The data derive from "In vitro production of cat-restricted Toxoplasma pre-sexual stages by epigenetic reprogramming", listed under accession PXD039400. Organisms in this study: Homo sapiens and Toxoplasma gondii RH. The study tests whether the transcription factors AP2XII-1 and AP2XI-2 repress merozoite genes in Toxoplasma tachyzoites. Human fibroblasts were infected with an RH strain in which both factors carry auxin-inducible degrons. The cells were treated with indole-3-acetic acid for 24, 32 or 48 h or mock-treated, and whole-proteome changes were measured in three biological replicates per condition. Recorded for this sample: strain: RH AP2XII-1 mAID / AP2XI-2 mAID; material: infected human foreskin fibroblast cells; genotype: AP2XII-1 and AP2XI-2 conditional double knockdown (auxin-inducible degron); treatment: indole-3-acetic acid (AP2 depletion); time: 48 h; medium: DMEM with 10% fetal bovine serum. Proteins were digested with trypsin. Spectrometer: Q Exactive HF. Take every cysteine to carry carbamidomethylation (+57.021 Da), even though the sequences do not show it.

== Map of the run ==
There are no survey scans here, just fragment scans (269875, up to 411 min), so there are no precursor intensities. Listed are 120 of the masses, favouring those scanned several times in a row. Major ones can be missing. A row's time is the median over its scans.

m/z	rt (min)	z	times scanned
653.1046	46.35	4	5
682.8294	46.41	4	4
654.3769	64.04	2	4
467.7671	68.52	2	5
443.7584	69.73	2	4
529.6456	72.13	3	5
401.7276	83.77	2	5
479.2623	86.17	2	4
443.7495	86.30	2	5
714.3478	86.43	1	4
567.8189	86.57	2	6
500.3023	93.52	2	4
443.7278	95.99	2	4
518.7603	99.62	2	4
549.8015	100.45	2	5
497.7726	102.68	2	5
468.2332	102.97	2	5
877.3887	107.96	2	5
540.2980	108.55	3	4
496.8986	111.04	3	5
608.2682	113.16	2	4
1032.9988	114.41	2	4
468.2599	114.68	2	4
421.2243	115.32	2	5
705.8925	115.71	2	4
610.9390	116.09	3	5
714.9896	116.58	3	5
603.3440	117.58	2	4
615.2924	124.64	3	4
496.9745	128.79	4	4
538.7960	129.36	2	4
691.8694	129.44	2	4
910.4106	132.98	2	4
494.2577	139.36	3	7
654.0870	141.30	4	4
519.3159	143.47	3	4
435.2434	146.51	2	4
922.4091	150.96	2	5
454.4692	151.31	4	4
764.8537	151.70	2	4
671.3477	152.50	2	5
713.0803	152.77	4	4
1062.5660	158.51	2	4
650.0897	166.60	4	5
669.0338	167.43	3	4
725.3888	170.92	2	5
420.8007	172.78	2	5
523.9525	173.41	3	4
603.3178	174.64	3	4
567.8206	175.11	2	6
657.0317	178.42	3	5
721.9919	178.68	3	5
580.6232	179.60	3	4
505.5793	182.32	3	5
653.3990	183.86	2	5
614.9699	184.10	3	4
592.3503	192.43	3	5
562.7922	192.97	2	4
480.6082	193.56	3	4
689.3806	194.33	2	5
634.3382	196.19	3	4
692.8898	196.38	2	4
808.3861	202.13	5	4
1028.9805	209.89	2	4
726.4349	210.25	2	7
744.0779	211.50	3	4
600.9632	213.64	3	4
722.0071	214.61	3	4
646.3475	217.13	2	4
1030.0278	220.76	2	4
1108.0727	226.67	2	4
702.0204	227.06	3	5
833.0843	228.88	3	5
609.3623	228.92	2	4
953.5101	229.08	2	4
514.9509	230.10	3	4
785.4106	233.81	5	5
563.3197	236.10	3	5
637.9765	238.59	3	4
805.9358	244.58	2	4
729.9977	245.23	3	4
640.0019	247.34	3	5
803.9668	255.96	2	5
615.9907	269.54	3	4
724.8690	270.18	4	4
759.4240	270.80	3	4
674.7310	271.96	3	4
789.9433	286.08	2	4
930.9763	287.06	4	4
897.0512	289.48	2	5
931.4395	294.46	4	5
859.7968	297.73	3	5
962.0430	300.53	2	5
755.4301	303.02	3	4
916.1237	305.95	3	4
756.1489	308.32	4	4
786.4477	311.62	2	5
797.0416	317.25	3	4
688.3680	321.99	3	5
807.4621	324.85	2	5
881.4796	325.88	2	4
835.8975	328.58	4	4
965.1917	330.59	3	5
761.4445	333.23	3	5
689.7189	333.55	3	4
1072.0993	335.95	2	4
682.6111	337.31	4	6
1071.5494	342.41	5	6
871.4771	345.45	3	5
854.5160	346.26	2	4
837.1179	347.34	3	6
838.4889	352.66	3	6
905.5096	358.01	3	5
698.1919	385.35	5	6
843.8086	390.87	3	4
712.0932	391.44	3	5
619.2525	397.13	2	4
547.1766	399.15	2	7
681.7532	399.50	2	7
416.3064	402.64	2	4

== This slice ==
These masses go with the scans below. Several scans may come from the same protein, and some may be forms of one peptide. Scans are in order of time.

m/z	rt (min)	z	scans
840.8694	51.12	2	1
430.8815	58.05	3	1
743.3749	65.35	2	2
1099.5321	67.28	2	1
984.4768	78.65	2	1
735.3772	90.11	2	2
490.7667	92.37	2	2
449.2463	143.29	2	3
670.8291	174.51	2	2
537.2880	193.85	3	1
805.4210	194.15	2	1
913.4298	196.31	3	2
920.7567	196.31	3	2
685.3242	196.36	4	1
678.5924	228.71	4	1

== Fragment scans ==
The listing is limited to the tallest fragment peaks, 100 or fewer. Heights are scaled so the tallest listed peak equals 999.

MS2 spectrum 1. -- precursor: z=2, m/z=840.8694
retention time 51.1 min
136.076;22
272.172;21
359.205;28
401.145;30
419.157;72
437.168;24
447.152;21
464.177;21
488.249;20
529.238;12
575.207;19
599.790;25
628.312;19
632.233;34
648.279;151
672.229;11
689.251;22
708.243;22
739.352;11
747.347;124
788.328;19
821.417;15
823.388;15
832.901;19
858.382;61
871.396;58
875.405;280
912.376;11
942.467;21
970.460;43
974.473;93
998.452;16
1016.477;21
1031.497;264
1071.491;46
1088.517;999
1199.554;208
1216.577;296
Sequences that fit:
1. EN[Deamidated]GYQGGVQVCESPR (95%)
Fragment assignments: 272.17 (y2), 359.21 (y3), 488.25 (y4), 648.28 (y5), 747.35 (y6), 875.41 (y7), 974.47 (y8), 1031.50 (y9), 1088.52 (y10), 1216.58 (y11), 858.38 (y7-NH3), 1071.49 (y10-NH3), 1199.55 (y11-NH3), 599.79 (y11-H2O++), 447.15 (b4-H2O), 575.21 (b5-H2O), 632.23 (b6-H2O), 689.25 (b7-H2O), 788.33 (b8-H2O), 464.18 (internal-N[Deamidated]GYQ), 136.08 (imm Y)

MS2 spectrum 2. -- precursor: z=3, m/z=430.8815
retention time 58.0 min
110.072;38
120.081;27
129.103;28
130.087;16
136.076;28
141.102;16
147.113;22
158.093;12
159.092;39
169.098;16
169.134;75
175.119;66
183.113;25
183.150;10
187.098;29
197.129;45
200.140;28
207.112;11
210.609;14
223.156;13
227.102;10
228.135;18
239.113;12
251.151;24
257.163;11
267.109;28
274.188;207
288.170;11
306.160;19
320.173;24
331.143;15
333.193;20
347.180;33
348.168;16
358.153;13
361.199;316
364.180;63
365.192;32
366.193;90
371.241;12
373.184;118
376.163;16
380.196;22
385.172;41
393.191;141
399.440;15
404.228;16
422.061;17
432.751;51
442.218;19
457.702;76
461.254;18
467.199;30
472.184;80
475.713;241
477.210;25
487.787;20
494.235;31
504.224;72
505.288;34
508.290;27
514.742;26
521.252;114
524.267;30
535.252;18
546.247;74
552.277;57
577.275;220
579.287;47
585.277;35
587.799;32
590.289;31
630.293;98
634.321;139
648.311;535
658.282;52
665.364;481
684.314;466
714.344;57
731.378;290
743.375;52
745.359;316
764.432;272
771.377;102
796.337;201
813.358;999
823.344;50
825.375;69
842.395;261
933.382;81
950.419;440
Sequences that fit:
1. LNLHEYQSMR (99%)
Fragment assignments: 175.12 (y1), 306.16 (y2), 393.19 (y3), 521.25 (y4), 684.31 (y5), 813.36 (y6), 950.42 (y7), 475.71 (y7++), 228.14 (b2), 158.09 (y1-NH3), 376.16 (y3-NH3), 504.22 (y4-NH3), 796.34 (y6-NH3), 467.20 (y7-NH3++), 461.25 (b4-NH3), 590.29 (b5-NH3), 200.14 (a2), 365.19 (internal-NLH), 380.20 (internal-LHE), 494.24 (internal-NLHE), 110.07 (imm H), 136.08 (imm Y)

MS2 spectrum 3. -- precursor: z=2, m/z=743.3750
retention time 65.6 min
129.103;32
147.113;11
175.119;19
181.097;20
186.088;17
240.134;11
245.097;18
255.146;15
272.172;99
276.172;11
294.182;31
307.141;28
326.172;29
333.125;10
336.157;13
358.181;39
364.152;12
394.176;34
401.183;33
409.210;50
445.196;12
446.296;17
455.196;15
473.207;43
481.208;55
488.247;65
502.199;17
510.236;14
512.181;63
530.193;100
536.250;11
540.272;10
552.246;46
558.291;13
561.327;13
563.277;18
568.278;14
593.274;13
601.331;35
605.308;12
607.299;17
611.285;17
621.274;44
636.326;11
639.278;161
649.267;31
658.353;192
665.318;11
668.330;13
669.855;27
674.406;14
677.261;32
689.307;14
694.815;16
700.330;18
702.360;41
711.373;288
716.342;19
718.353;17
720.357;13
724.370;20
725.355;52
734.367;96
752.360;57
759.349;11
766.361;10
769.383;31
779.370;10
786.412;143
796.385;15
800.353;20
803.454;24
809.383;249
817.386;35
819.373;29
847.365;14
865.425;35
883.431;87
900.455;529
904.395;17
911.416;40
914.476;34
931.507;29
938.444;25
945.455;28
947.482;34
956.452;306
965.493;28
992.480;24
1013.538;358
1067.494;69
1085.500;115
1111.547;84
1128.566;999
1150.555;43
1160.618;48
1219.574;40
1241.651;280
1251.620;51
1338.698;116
Sequences that fit:
1. M[Oxidation]PIDINQGISEPR (99%)
Fragment assignments: 175.12 (y1), 272.17 (y2), 488.25 (y4), 601.33 (y5), 658.35 (y6), 786.41 (y7), 900.46 (y8), 1013.54 (y9), 1128.57 (y10), 1241.65 (y11), 1338.70 (y12), 669.86 (y12++), 245.10 (b2), 358.18 (b3), 473.21 (b4), 700.33 (b6), 255.15 (y2-NH3), 769.38 (y7-NH3), 883.43 (y8-NH3), 1111.55 (y10-NH3), 181.10 (b2-CH4SO), 294.18 (b3-CH4SO), 409.21 (b4-CH4SO), 455.20 (b4-H2O), 568.28 (b5-H2O), 711.37 (p-CH4SO++), 734.37 (p-H2O++), 186.09 (internal-QG), 326.17 (internal-PID)

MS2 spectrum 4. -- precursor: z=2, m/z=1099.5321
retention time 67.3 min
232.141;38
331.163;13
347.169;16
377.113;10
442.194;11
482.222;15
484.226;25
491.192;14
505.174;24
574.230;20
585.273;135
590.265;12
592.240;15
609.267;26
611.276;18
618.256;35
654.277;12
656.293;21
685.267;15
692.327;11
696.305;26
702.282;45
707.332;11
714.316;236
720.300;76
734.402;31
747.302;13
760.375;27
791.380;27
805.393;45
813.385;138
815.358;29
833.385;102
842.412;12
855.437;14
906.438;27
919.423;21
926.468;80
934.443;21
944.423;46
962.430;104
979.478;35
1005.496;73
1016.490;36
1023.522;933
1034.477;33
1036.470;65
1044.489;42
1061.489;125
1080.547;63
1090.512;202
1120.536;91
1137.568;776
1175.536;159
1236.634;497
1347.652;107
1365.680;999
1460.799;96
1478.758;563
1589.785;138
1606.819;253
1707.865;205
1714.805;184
Sequences that fit:
1. SKDCTQIEVNPLVETHDGR (99%)
Fragment assignments: 232.14 (y2), 347.17 (y3), 484.23 (y4), 585.27 (y5), 714.32 (y6), 813.39 (y7), 926.47 (y8), 1023.52 (y9), 1137.57 (y10), 1236.63 (y11), 1365.68 (y12), 1478.76 (y13), 1606.82 (y14), 1707.87 (y15), 934.44 (y16++), 331.16 (b3), 491.19 (b4), 592.24 (b5), 720.30 (b6), 833.39 (b7), 962.43 (b8), 1061.49 (b9), 1175.54 (b10), 696.31 (y6-H2O), 1120.54 (y10-NH3), 1347.65 (y12-H2O), 1589.79 (y14-NH3), 574.23 (b5-H2O), 702.28 (b6-H2O), 944.42 (b8-H2O), 805.39 (a7), 1090.51 (p-H2O++), 377.11 (internal-DCT), 505.17 (internal-DCTQ)

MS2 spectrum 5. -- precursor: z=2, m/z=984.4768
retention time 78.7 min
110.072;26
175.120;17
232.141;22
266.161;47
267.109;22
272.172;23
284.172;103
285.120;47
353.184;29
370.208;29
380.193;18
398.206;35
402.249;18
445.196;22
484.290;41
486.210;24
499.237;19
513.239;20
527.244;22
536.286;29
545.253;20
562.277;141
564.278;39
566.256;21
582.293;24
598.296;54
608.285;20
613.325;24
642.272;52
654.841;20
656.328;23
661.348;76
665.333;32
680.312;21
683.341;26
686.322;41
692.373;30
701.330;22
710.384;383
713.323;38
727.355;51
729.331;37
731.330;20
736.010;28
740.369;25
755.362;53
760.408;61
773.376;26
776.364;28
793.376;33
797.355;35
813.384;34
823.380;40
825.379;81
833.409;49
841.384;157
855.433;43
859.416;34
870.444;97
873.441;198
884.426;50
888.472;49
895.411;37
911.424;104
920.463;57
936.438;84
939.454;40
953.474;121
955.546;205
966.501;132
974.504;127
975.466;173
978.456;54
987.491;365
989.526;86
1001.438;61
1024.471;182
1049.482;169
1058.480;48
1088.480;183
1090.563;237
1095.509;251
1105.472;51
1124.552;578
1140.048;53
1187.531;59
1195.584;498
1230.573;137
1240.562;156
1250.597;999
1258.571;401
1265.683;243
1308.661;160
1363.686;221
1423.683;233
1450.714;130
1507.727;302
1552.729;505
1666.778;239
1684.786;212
Sequences that fit:
1. GGTSIEDIAHNYPESIHK (99%)
Fragment assignments: 284.17 (y2), 484.29 (y4), 613.33 (y5), 710.38 (y6), 873.44 (y7), 987.49 (y8), 1124.55 (y9), 1195.58 (y10), 598.30 (y10++), 1308.66 (y11), 654.84 (y11++), 1423.68 (y12), 1552.73 (y13), 833.41 (y14++), 545.25 (b6), 773.38 (b8), 1095.51 (b11), 1258.57 (b12), 1684.79 (b16), 911.42 (b17++), 266.16 (y2-H2O), 692.37 (y6-H2O), 855.43 (y7-H2O), 285.12 (b4-H2O), 398.21 (b5-H2O), 527.24 (b6-H2O), 642.27 (b7-H2O), 755.36 (b8-H2O), 1240.56 (b12-H2O), 1666.78 (b16-H2O), 1230.57 (a12), 975.47 (p-H2O++), 445.20 (internal-SIED), 486.21 (internal-AHNY), 564.28 (internal-PESIH), 110.07 (imm H)
Probable co-eluting peptide: IGM[Oxidation]GSGSICTTQVVCAVGR/2 at m/z 984.97, with 175.12 (y1), 232.14 (y2), 402.25 (y4), 562.28 (y5), 661.35 (y6), 888.47 (y8), 989.53 (y9), 1090.56 (y10), 1250.60 (y11), 1363.69 (y12), 1450.71 (y13), 1507.73 (y14)

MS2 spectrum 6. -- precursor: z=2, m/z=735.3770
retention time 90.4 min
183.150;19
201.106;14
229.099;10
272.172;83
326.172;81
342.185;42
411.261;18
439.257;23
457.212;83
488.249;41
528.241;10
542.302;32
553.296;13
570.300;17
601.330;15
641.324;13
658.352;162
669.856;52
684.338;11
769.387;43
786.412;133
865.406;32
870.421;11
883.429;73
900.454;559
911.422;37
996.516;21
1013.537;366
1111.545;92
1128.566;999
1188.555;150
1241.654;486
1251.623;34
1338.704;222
Relative to scan 3, this peptide measures about 16.00 Da lighter. Recurring here: scan 3's y6, y7, y8, y9, y10, y11, y12 and y12++. Shifted by that mass: scan 3's b2 to 229.10, b3 to 342.19, b4 to 457.21, b6 to 684.34.
Sequences that fit:
1. MPIDINQGISEPR (99%)
Fragment assignments: 272.17 (y2), 488.25 (y4), 601.33 (y5), 658.35 (y6), 786.41 (y7), 900.45 (y8), 1013.54 (y9), 1128.57 (y10), 1241.65 (y11), 1338.70 (y12), 669.86 (y12++), 229.10 (b2), 342.19 (b3), 457.21 (b4), 570.30 (b5), 684.34 (b6), 641.32 (y6-NH3), 769.39 (y7-NH3), 883.43 (y8-NH3), 996.52 (y9-NH3), 1111.55 (y10-NH3), 201.11 (a2), 542.30 (a5), 326.17 (internal-PID), 439.26 (internal-PIDI), 553.30 (internal-PIDIN)

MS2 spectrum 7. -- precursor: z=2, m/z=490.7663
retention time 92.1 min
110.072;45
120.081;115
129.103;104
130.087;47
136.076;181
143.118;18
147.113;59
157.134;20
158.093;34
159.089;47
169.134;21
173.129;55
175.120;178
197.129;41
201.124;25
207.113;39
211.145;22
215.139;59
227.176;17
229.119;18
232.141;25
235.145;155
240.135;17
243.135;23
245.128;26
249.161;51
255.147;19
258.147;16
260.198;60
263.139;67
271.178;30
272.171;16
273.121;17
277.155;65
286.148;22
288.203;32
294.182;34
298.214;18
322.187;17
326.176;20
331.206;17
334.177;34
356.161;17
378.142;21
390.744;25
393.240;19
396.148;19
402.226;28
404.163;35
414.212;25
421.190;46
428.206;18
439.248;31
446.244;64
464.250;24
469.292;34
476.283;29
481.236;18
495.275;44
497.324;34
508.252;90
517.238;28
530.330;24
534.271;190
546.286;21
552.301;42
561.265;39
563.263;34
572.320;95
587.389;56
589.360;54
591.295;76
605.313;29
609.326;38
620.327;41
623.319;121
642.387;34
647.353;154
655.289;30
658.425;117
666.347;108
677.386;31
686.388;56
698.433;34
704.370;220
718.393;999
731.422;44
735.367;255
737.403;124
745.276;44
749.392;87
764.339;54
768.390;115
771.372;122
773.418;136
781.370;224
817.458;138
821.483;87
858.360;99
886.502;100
Sequences that fit:
1. YVAILMDR (99%)
Fragment assignments: 175.12 (y1), 421.19 (y3), 534.27 (y4), 647.35 (y5), 718.39 (y6), 817.46 (y7), 263.14 (b2), 334.18 (b3), 158.09 (y1-NH3), 273.12 (y2-NH3), 404.16 (y3-NH3), 517.24 (y4-NH3), 245.13 (b2-H2O), 235.15 (a2), 298.21 (internal-AIL), 136.08 (imm Y)

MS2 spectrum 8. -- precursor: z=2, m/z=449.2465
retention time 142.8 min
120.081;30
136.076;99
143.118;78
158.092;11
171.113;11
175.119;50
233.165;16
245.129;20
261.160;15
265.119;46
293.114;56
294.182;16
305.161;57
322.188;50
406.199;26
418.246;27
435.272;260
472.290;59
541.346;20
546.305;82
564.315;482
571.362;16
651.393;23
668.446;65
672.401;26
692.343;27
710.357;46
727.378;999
Sequences that fit:
1. GLYELFR (99%)
Fragment assignments: 175.12 (y1), 322.19 (y2), 435.27 (y3), 564.32 (y4), 727.38 (y5), 171.11 (b2), 158.09 (y1-NH3), 305.16 (y2-NH3), 418.25 (y3-NH3), 546.31 (y4-H2O), 710.36 (y5-NH3), 143.12 (a2), 233.17 (internal-LF-CO), 261.16 (internal-LF), 265.12 (internal-YE-CO), 293.11 (internal-YE), 406.20 (internal-LYE), 120.08 (imm F), 136.08 (imm Y)

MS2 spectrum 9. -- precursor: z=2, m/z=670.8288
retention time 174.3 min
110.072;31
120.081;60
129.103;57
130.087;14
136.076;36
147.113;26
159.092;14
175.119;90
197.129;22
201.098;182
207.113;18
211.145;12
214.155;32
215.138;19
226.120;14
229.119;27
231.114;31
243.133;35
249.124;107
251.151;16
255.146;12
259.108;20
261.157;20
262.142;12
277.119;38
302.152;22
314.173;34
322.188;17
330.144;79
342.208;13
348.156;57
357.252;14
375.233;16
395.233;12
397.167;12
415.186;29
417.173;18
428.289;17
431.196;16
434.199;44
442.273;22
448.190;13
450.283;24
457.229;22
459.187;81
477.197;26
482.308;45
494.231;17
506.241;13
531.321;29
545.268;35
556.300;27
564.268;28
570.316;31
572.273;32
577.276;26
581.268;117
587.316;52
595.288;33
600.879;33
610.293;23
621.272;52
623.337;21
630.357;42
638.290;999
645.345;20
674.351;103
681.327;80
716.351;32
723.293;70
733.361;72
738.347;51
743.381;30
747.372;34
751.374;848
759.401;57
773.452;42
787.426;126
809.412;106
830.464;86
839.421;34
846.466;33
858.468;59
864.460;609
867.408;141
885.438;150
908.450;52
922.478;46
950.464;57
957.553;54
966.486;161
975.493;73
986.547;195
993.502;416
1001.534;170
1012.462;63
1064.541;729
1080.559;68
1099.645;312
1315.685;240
Sequences that fit:
1. EFAELLGFSGDR (99%)
Fragment assignments: 175.12 (y1), 434.20 (y4), 581.27 (y5), 638.29 (y6), 751.37 (y7), 864.46 (y8), 993.50 (y9), 1064.54 (y10), 277.12 (b2), 348.16 (b3), 477.20 (b4), 417.17 (y4-NH3), 733.36 (y7-H2O), 975.49 (y9-H2O), 259.11 (b2-H2O), 330.14 (b3-H2O), 459.19 (b4-H2O), 572.27 (b5-H2O), 249.12 (a2), 215.14 (internal-EL-CO), 243.13 (internal-EL), 314.17 (internal-AEL), 120.08 (imm F)

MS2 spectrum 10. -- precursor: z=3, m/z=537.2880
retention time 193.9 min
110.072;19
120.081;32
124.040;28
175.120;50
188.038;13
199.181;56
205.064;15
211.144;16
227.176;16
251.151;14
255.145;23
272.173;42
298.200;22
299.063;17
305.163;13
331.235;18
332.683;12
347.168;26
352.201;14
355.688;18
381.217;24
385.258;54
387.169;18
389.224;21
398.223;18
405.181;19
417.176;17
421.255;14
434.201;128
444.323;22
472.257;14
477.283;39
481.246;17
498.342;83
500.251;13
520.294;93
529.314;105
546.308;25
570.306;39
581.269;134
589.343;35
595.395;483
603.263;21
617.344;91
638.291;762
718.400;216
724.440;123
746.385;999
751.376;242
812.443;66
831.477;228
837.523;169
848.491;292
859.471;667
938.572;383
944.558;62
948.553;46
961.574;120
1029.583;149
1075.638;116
Compared with scan 9, the neutral mass is about 269.20 Da heavier. Recurring here: scan 9's y1, y4, y5, y6 and y7. Shifted by that mass: that scan's b2 to 546.31 (b4 here), b3 to 617.34 (b5 here), b4 to 746.39 (b6 here).
Sequences that fit:
1. LREFAELLGFSGDR (90%)
Fragment assignments: 175.12 (y1), 347.17 (y3), 434.20 (y4), 581.27 (y5), 638.29 (y6), 751.38 (y7), 546.31 (b4), 617.34 (b5), 746.39 (b6), 859.47 (b7), 1029.58 (b9), 417.18 (y4-NH3), 589.34 (a5), 831.48 (a7), 199.18 (internal-LL-CO), 227.18 (internal-LL), 120.08 (imm F)
Probable co-eluting peptide: GM[Oxidation]AFLHTLEPLIPR/3 at m/z 537.63, with 205.06 (b2), 272.17 (y2), 385.26 (y3), 498.34 (y4), 595.40 (y5), 724.44 (y6), 837.52 (y7), 938.57 (y8)

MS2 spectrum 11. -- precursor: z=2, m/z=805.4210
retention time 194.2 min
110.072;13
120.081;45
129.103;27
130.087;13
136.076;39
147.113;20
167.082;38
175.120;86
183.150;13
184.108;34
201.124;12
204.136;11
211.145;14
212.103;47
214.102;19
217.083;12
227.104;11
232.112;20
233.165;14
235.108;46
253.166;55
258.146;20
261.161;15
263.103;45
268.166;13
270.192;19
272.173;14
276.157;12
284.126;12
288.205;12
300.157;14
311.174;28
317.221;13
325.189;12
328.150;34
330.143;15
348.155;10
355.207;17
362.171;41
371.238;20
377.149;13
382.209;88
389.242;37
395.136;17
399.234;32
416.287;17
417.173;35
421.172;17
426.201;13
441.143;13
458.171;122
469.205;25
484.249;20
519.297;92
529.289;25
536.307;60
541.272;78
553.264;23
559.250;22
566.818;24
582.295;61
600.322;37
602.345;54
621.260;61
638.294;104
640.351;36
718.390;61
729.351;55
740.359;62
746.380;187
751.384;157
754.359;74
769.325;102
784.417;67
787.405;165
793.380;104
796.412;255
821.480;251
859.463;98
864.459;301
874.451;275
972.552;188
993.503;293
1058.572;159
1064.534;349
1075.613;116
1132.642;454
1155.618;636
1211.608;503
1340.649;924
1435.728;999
Same neutral mass as scan 10, at another charge and at about the same time. Shared peaks include scan 10's b6, b7, y1, y6 and y7.
Sequences that fit:
1. LREFAELLGFSGDR (99%)
Fragment assignments: 175.12 (y1), 638.29 (y6), 751.38 (y7), 864.46 (y8), 993.50 (y9), 1064.53 (y10), 1211.61 (y11), 1340.65 (y12), 270.19 (b2), 399.23 (b3), 746.38 (b6), 859.46 (b7), 972.55 (b8), 1435.73 (b13), 330.14 (y3-NH3), 417.17 (y4-NH3), 621.26 (y6-NH3), 740.36 (y13-NH3++), 253.17 (b2-NH3), 382.21 (b3-NH3), 600.32 (b5-NH3), 729.35 (b6-NH3), 371.24 (a3), 718.39 (a6), 796.41 (p-H2O++), 235.11 (internal-FS), 348.16 (internal-EFA), 120.08 (imm F)

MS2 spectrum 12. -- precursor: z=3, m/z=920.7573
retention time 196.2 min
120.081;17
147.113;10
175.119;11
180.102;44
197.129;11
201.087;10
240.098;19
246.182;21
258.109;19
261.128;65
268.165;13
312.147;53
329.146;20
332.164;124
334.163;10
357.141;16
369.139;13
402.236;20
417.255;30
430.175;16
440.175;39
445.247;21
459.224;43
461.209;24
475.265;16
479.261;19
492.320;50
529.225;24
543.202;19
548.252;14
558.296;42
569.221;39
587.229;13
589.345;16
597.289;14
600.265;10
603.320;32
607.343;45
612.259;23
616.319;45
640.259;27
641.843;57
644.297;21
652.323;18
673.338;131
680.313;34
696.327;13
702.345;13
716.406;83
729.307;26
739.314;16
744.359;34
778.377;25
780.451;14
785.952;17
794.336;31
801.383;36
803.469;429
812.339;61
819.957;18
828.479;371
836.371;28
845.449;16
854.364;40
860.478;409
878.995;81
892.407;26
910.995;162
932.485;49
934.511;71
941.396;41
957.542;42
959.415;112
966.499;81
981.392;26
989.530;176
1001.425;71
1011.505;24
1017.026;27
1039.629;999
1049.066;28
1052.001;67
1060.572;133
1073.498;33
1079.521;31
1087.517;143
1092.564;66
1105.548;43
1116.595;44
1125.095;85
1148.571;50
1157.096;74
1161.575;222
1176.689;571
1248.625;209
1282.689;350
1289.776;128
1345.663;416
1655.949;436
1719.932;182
Sequences that fit:
1. EAEQEAATFLSESPSGDGEPVDFVVK + a sodium ion in place of a proton (+21.982 Da) (site open) (90%)
Fragment assignments: 147.11 (y1), 246.18 (y2), 492.32 (y4), 607.34 (y5), 803.47 (y7), 402.24 (y7++), 989.53 (y9), 1161.58 (y11), 1248.63 (y12), 1345.66 (y13), 673.34 (y13++), 892.41 (y17++), 1052.00 (y20++), 1087.52 (y21++), 201.09 (b2), 587.23 (b5), 729.31 (b7), 440.18 (b4-H2O), 569.22 (b5-H2O), 640.26 (b6-H2O), 812.34 (b8-H2O), 959.42 (b9-H2O), 329.15 (internal-AEQ), 357.14 (internal-PSGD), 459.22 (internal-PVDF), 543.20 (internal-PSGDGE), 558.30 (internal-PVDFV), 120.08 (imm F)

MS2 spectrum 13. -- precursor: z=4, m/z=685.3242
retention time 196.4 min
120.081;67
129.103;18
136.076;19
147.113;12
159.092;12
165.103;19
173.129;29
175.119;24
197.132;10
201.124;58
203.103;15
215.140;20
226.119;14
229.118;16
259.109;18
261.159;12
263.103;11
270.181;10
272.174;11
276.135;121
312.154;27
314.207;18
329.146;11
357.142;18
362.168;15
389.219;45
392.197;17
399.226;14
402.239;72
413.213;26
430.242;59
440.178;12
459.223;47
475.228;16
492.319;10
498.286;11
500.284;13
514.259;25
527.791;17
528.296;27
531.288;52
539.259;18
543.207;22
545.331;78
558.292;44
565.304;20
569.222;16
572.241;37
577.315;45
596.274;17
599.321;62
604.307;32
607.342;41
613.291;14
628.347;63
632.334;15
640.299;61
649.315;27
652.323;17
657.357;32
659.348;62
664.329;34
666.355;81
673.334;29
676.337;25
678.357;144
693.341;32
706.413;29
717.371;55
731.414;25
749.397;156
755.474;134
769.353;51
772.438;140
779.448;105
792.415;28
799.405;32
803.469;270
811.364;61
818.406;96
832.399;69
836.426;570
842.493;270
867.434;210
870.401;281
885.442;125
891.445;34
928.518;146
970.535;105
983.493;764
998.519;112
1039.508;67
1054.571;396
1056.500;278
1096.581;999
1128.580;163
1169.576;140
Against scan 12, this peptide measures about 21.98 Da lighter. Shared peaks include scan 12's y1, y4, y5, y7, y7++ and y13++.
Sequences that fit:
1. EAEQEAATFLSESPSGDGEPVDFVVK (90%)
Fragment assignments: 147.11 (y1), 173.13 (y3++), 492.32 (y4), 607.34 (y5), 706.41 (y6), 803.47 (y7), 402.24 (y7++), 673.33 (y13++), 129.10 (y1-H2O), 664.33 (y13-H2O++), 440.18 (b4-H2O), 569.22 (b5-H2O), 120.08 (imm F)

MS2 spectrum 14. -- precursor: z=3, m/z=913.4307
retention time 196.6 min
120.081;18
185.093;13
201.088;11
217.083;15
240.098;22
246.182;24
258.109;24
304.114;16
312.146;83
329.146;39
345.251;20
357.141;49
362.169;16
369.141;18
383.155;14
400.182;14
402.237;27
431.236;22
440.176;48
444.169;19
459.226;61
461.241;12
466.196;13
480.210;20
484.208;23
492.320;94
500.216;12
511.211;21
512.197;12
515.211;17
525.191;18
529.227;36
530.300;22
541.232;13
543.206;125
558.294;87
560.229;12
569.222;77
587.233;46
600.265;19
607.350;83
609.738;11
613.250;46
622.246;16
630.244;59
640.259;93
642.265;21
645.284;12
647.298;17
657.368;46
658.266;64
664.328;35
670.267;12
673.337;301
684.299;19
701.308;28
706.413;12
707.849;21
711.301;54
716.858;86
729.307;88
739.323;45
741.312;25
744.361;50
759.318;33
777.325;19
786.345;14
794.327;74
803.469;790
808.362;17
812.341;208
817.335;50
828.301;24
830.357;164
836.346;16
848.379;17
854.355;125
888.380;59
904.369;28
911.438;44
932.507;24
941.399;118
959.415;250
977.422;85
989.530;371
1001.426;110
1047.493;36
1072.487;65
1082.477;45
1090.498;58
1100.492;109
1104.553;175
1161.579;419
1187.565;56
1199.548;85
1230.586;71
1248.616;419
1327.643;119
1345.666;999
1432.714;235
Same neutral mass as scan 13, at another charge and at about the same time. Shared peaks include that scan's y4, y5, y6, y7, y7++ and y13++.
Sequences that fit:
1. EAEQEAATFLSESPSGDGEPVDFVVK (99%)
Fragment assignments: 246.18 (y2), 345.25 (y3), 492.32 (y4), 607.35 (y5), 706.41 (y6), 803.47 (y7), 402.24 (y7++), 932.51 (y8), 989.53 (y9), 1104.55 (y10), 1161.58 (y11), 1248.62 (y12), 1345.67 (y13), 673.34 (y13++), 1432.71 (y14), 716.86 (y14++), 201.09 (b2), 587.23 (b5), 658.27 (b6), 729.31 (b7), 830.36 (b8), 977.42 (b9), 1090.50 (b10), 1327.64 (y13-H2O), 664.33 (y13-H2O++), 707.85 (y14-H2O++), 440.18 (b4-H2O), 569.22 (b5-H2O), 640.26 (b6-H2O), 711.30 (b7-H2O), 812.34 (b8-H2O), 959.42 (b9-H2O), 1072.49 (b10-H2O), 701.31 (a7), 185.09 (internal-SP), 217.08 (internal-SE), 240.10 (internal-EQ-H2O), 258.11 (internal-EQ), 304.11 (internal-SES), 329.15 (internal-AEQ), 357.14 (internal-PSGD), 400.18 (internal-QEAA), 459.23 (internal-PVDF), 461.24 (internal-VDFV), 543.21 (internal-PSGDGE), 558.29 (internal-PVDFV), 120.08 (imm F)

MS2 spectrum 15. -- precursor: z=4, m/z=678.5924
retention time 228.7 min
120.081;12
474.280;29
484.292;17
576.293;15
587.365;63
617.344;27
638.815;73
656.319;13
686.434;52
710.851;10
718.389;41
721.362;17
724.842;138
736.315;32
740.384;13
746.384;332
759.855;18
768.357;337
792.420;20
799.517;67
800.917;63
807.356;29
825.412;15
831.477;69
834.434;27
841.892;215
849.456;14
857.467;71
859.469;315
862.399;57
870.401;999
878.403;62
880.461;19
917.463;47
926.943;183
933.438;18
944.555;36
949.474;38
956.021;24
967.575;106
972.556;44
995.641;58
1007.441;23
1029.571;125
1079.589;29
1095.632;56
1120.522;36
Against scan 10, this peptide measures about 1101.50 Da heavier. Shared peaks include that scan's b5, b6, b7 and b9.
Sequences that fit:
1. LREFAELLGFSGDRLEAACQCIR (99%)
Fragment assignments: 576.29 (y4), 736.32 (y5), 807.36 (y6), 878.40 (y7), 1007.44 (y8), 1120.52 (y9), 638.82 (y10++), 724.84 (y12++), 768.36 (y13++), 841.89 (y14++), 870.40 (y15++), 926.94 (y16++), 617.34 (b5), 746.38 (b6), 859.47 (b7), 972.56 (b8), 1029.57 (b9), 718.39 (a6), 831.48 (a7), 944.56 (a8), 120.08 (imm F)
Probable co-eluting peptide: NELHNLLDKPQLQGIPVLVLGNKR/4 at m/z 677.90, with 474.28 (y4), 587.37 (y5), 686.43 (y6), 721.36 (b6), 799.52 (y7), 949.47 (b8), 995.64 (y9)

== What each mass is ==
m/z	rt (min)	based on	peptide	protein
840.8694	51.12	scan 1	EN[Deamidated]GYQGGVQVCESPR	Succinate--CoA ligase [ADP-forming] subunit beta, mitochondrial (A0A0F7V455)
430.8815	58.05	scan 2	LNLHEYQSMR	Succinate--CoA ligase [ADP-forming] subunit beta, mitochondrial (A0A0F7V455)
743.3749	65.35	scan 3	M[Oxidation]PIDINQGISEPR	Succinate--CoA ligase [ADP-forming] subunit beta, mitochondrial (A0A0F7V455)
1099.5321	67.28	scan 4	SKDCTQIEVNPLVETHDGR	Succinate--CoA ligase [ADP-forming] subunit beta, mitochondrial (A0A0F7V455)
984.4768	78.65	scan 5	GGTSIEDIAHNYPESIHK	Succinate--CoA ligase [ADP-forming] subunit beta, mitochondrial (A0A0F7V455)
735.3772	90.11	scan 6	MPIDINQGISEPR	Succinate--CoA ligase [ADP-forming] subunit beta, mitochondrial (A0A0F7V455)
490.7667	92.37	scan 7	YVAILMDR	Succinate--CoA ligase [ADP-forming] subunit beta, mitochondrial (A0A0F7V455)
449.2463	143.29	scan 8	GLYELFR	Succinate--CoA ligase [ADP-forming] subunit beta, mitochondrial (A0A0F7V455)
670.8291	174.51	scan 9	EFAELLGFSGDR	Succinate--CoA ligase [ADP-forming] subunit beta, mitochondrial (A0A0F7V455)
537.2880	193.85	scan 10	LREFAELLGFSGDR	Succinate--CoA ligase [ADP-forming] subunit beta, mitochondrial (A0A0F7V455)
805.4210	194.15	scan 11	LREFAELLGFSGDR	Succinate--CoA ligase [ADP-forming] subunit beta, mitochondrial (A0A0F7V455)
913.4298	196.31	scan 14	EAEQEAATFLSESPSGDGEPVDFVVK	Succinate--CoA ligase [ADP-forming] subunit beta, mitochondrial (A0A0F7V455)
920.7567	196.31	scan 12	EAEQEAATFLSESPSGDGEPVDFVVK, carrying a sodium ion in place of a proton (+21.982 Da) at an undetermined site	Succinate--CoA ligase [ADP-forming] subunit beta, mitochondrial (A0A0F7V455)
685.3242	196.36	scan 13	EAEQEAATFLSESPSGDGEPVDFVVK	Succinate--CoA ligase [ADP-forming] subunit beta, mitochondrial (A0A0F7V455)
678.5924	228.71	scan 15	LREFAELLGFSGDRLEAACQCIR	Succinate--CoA ligase [ADP-forming] subunit beta, mitochondrial (A0A0F7V455)

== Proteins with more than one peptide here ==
- Scans 1, 2, 3, 4, 5, 6, 7, 8, 9, 10, 11, 12, 13, 14 and 15: 11 peptides of Succinate--CoA ligase [ADP-forming] subunit beta, mitochondrial (BN1205_093800, A0A0F7V455, Toxoplasma gondii). These scans cover residues 72-81, 101-126, 141-155, 197-204 and 217-296 of its 498 residues.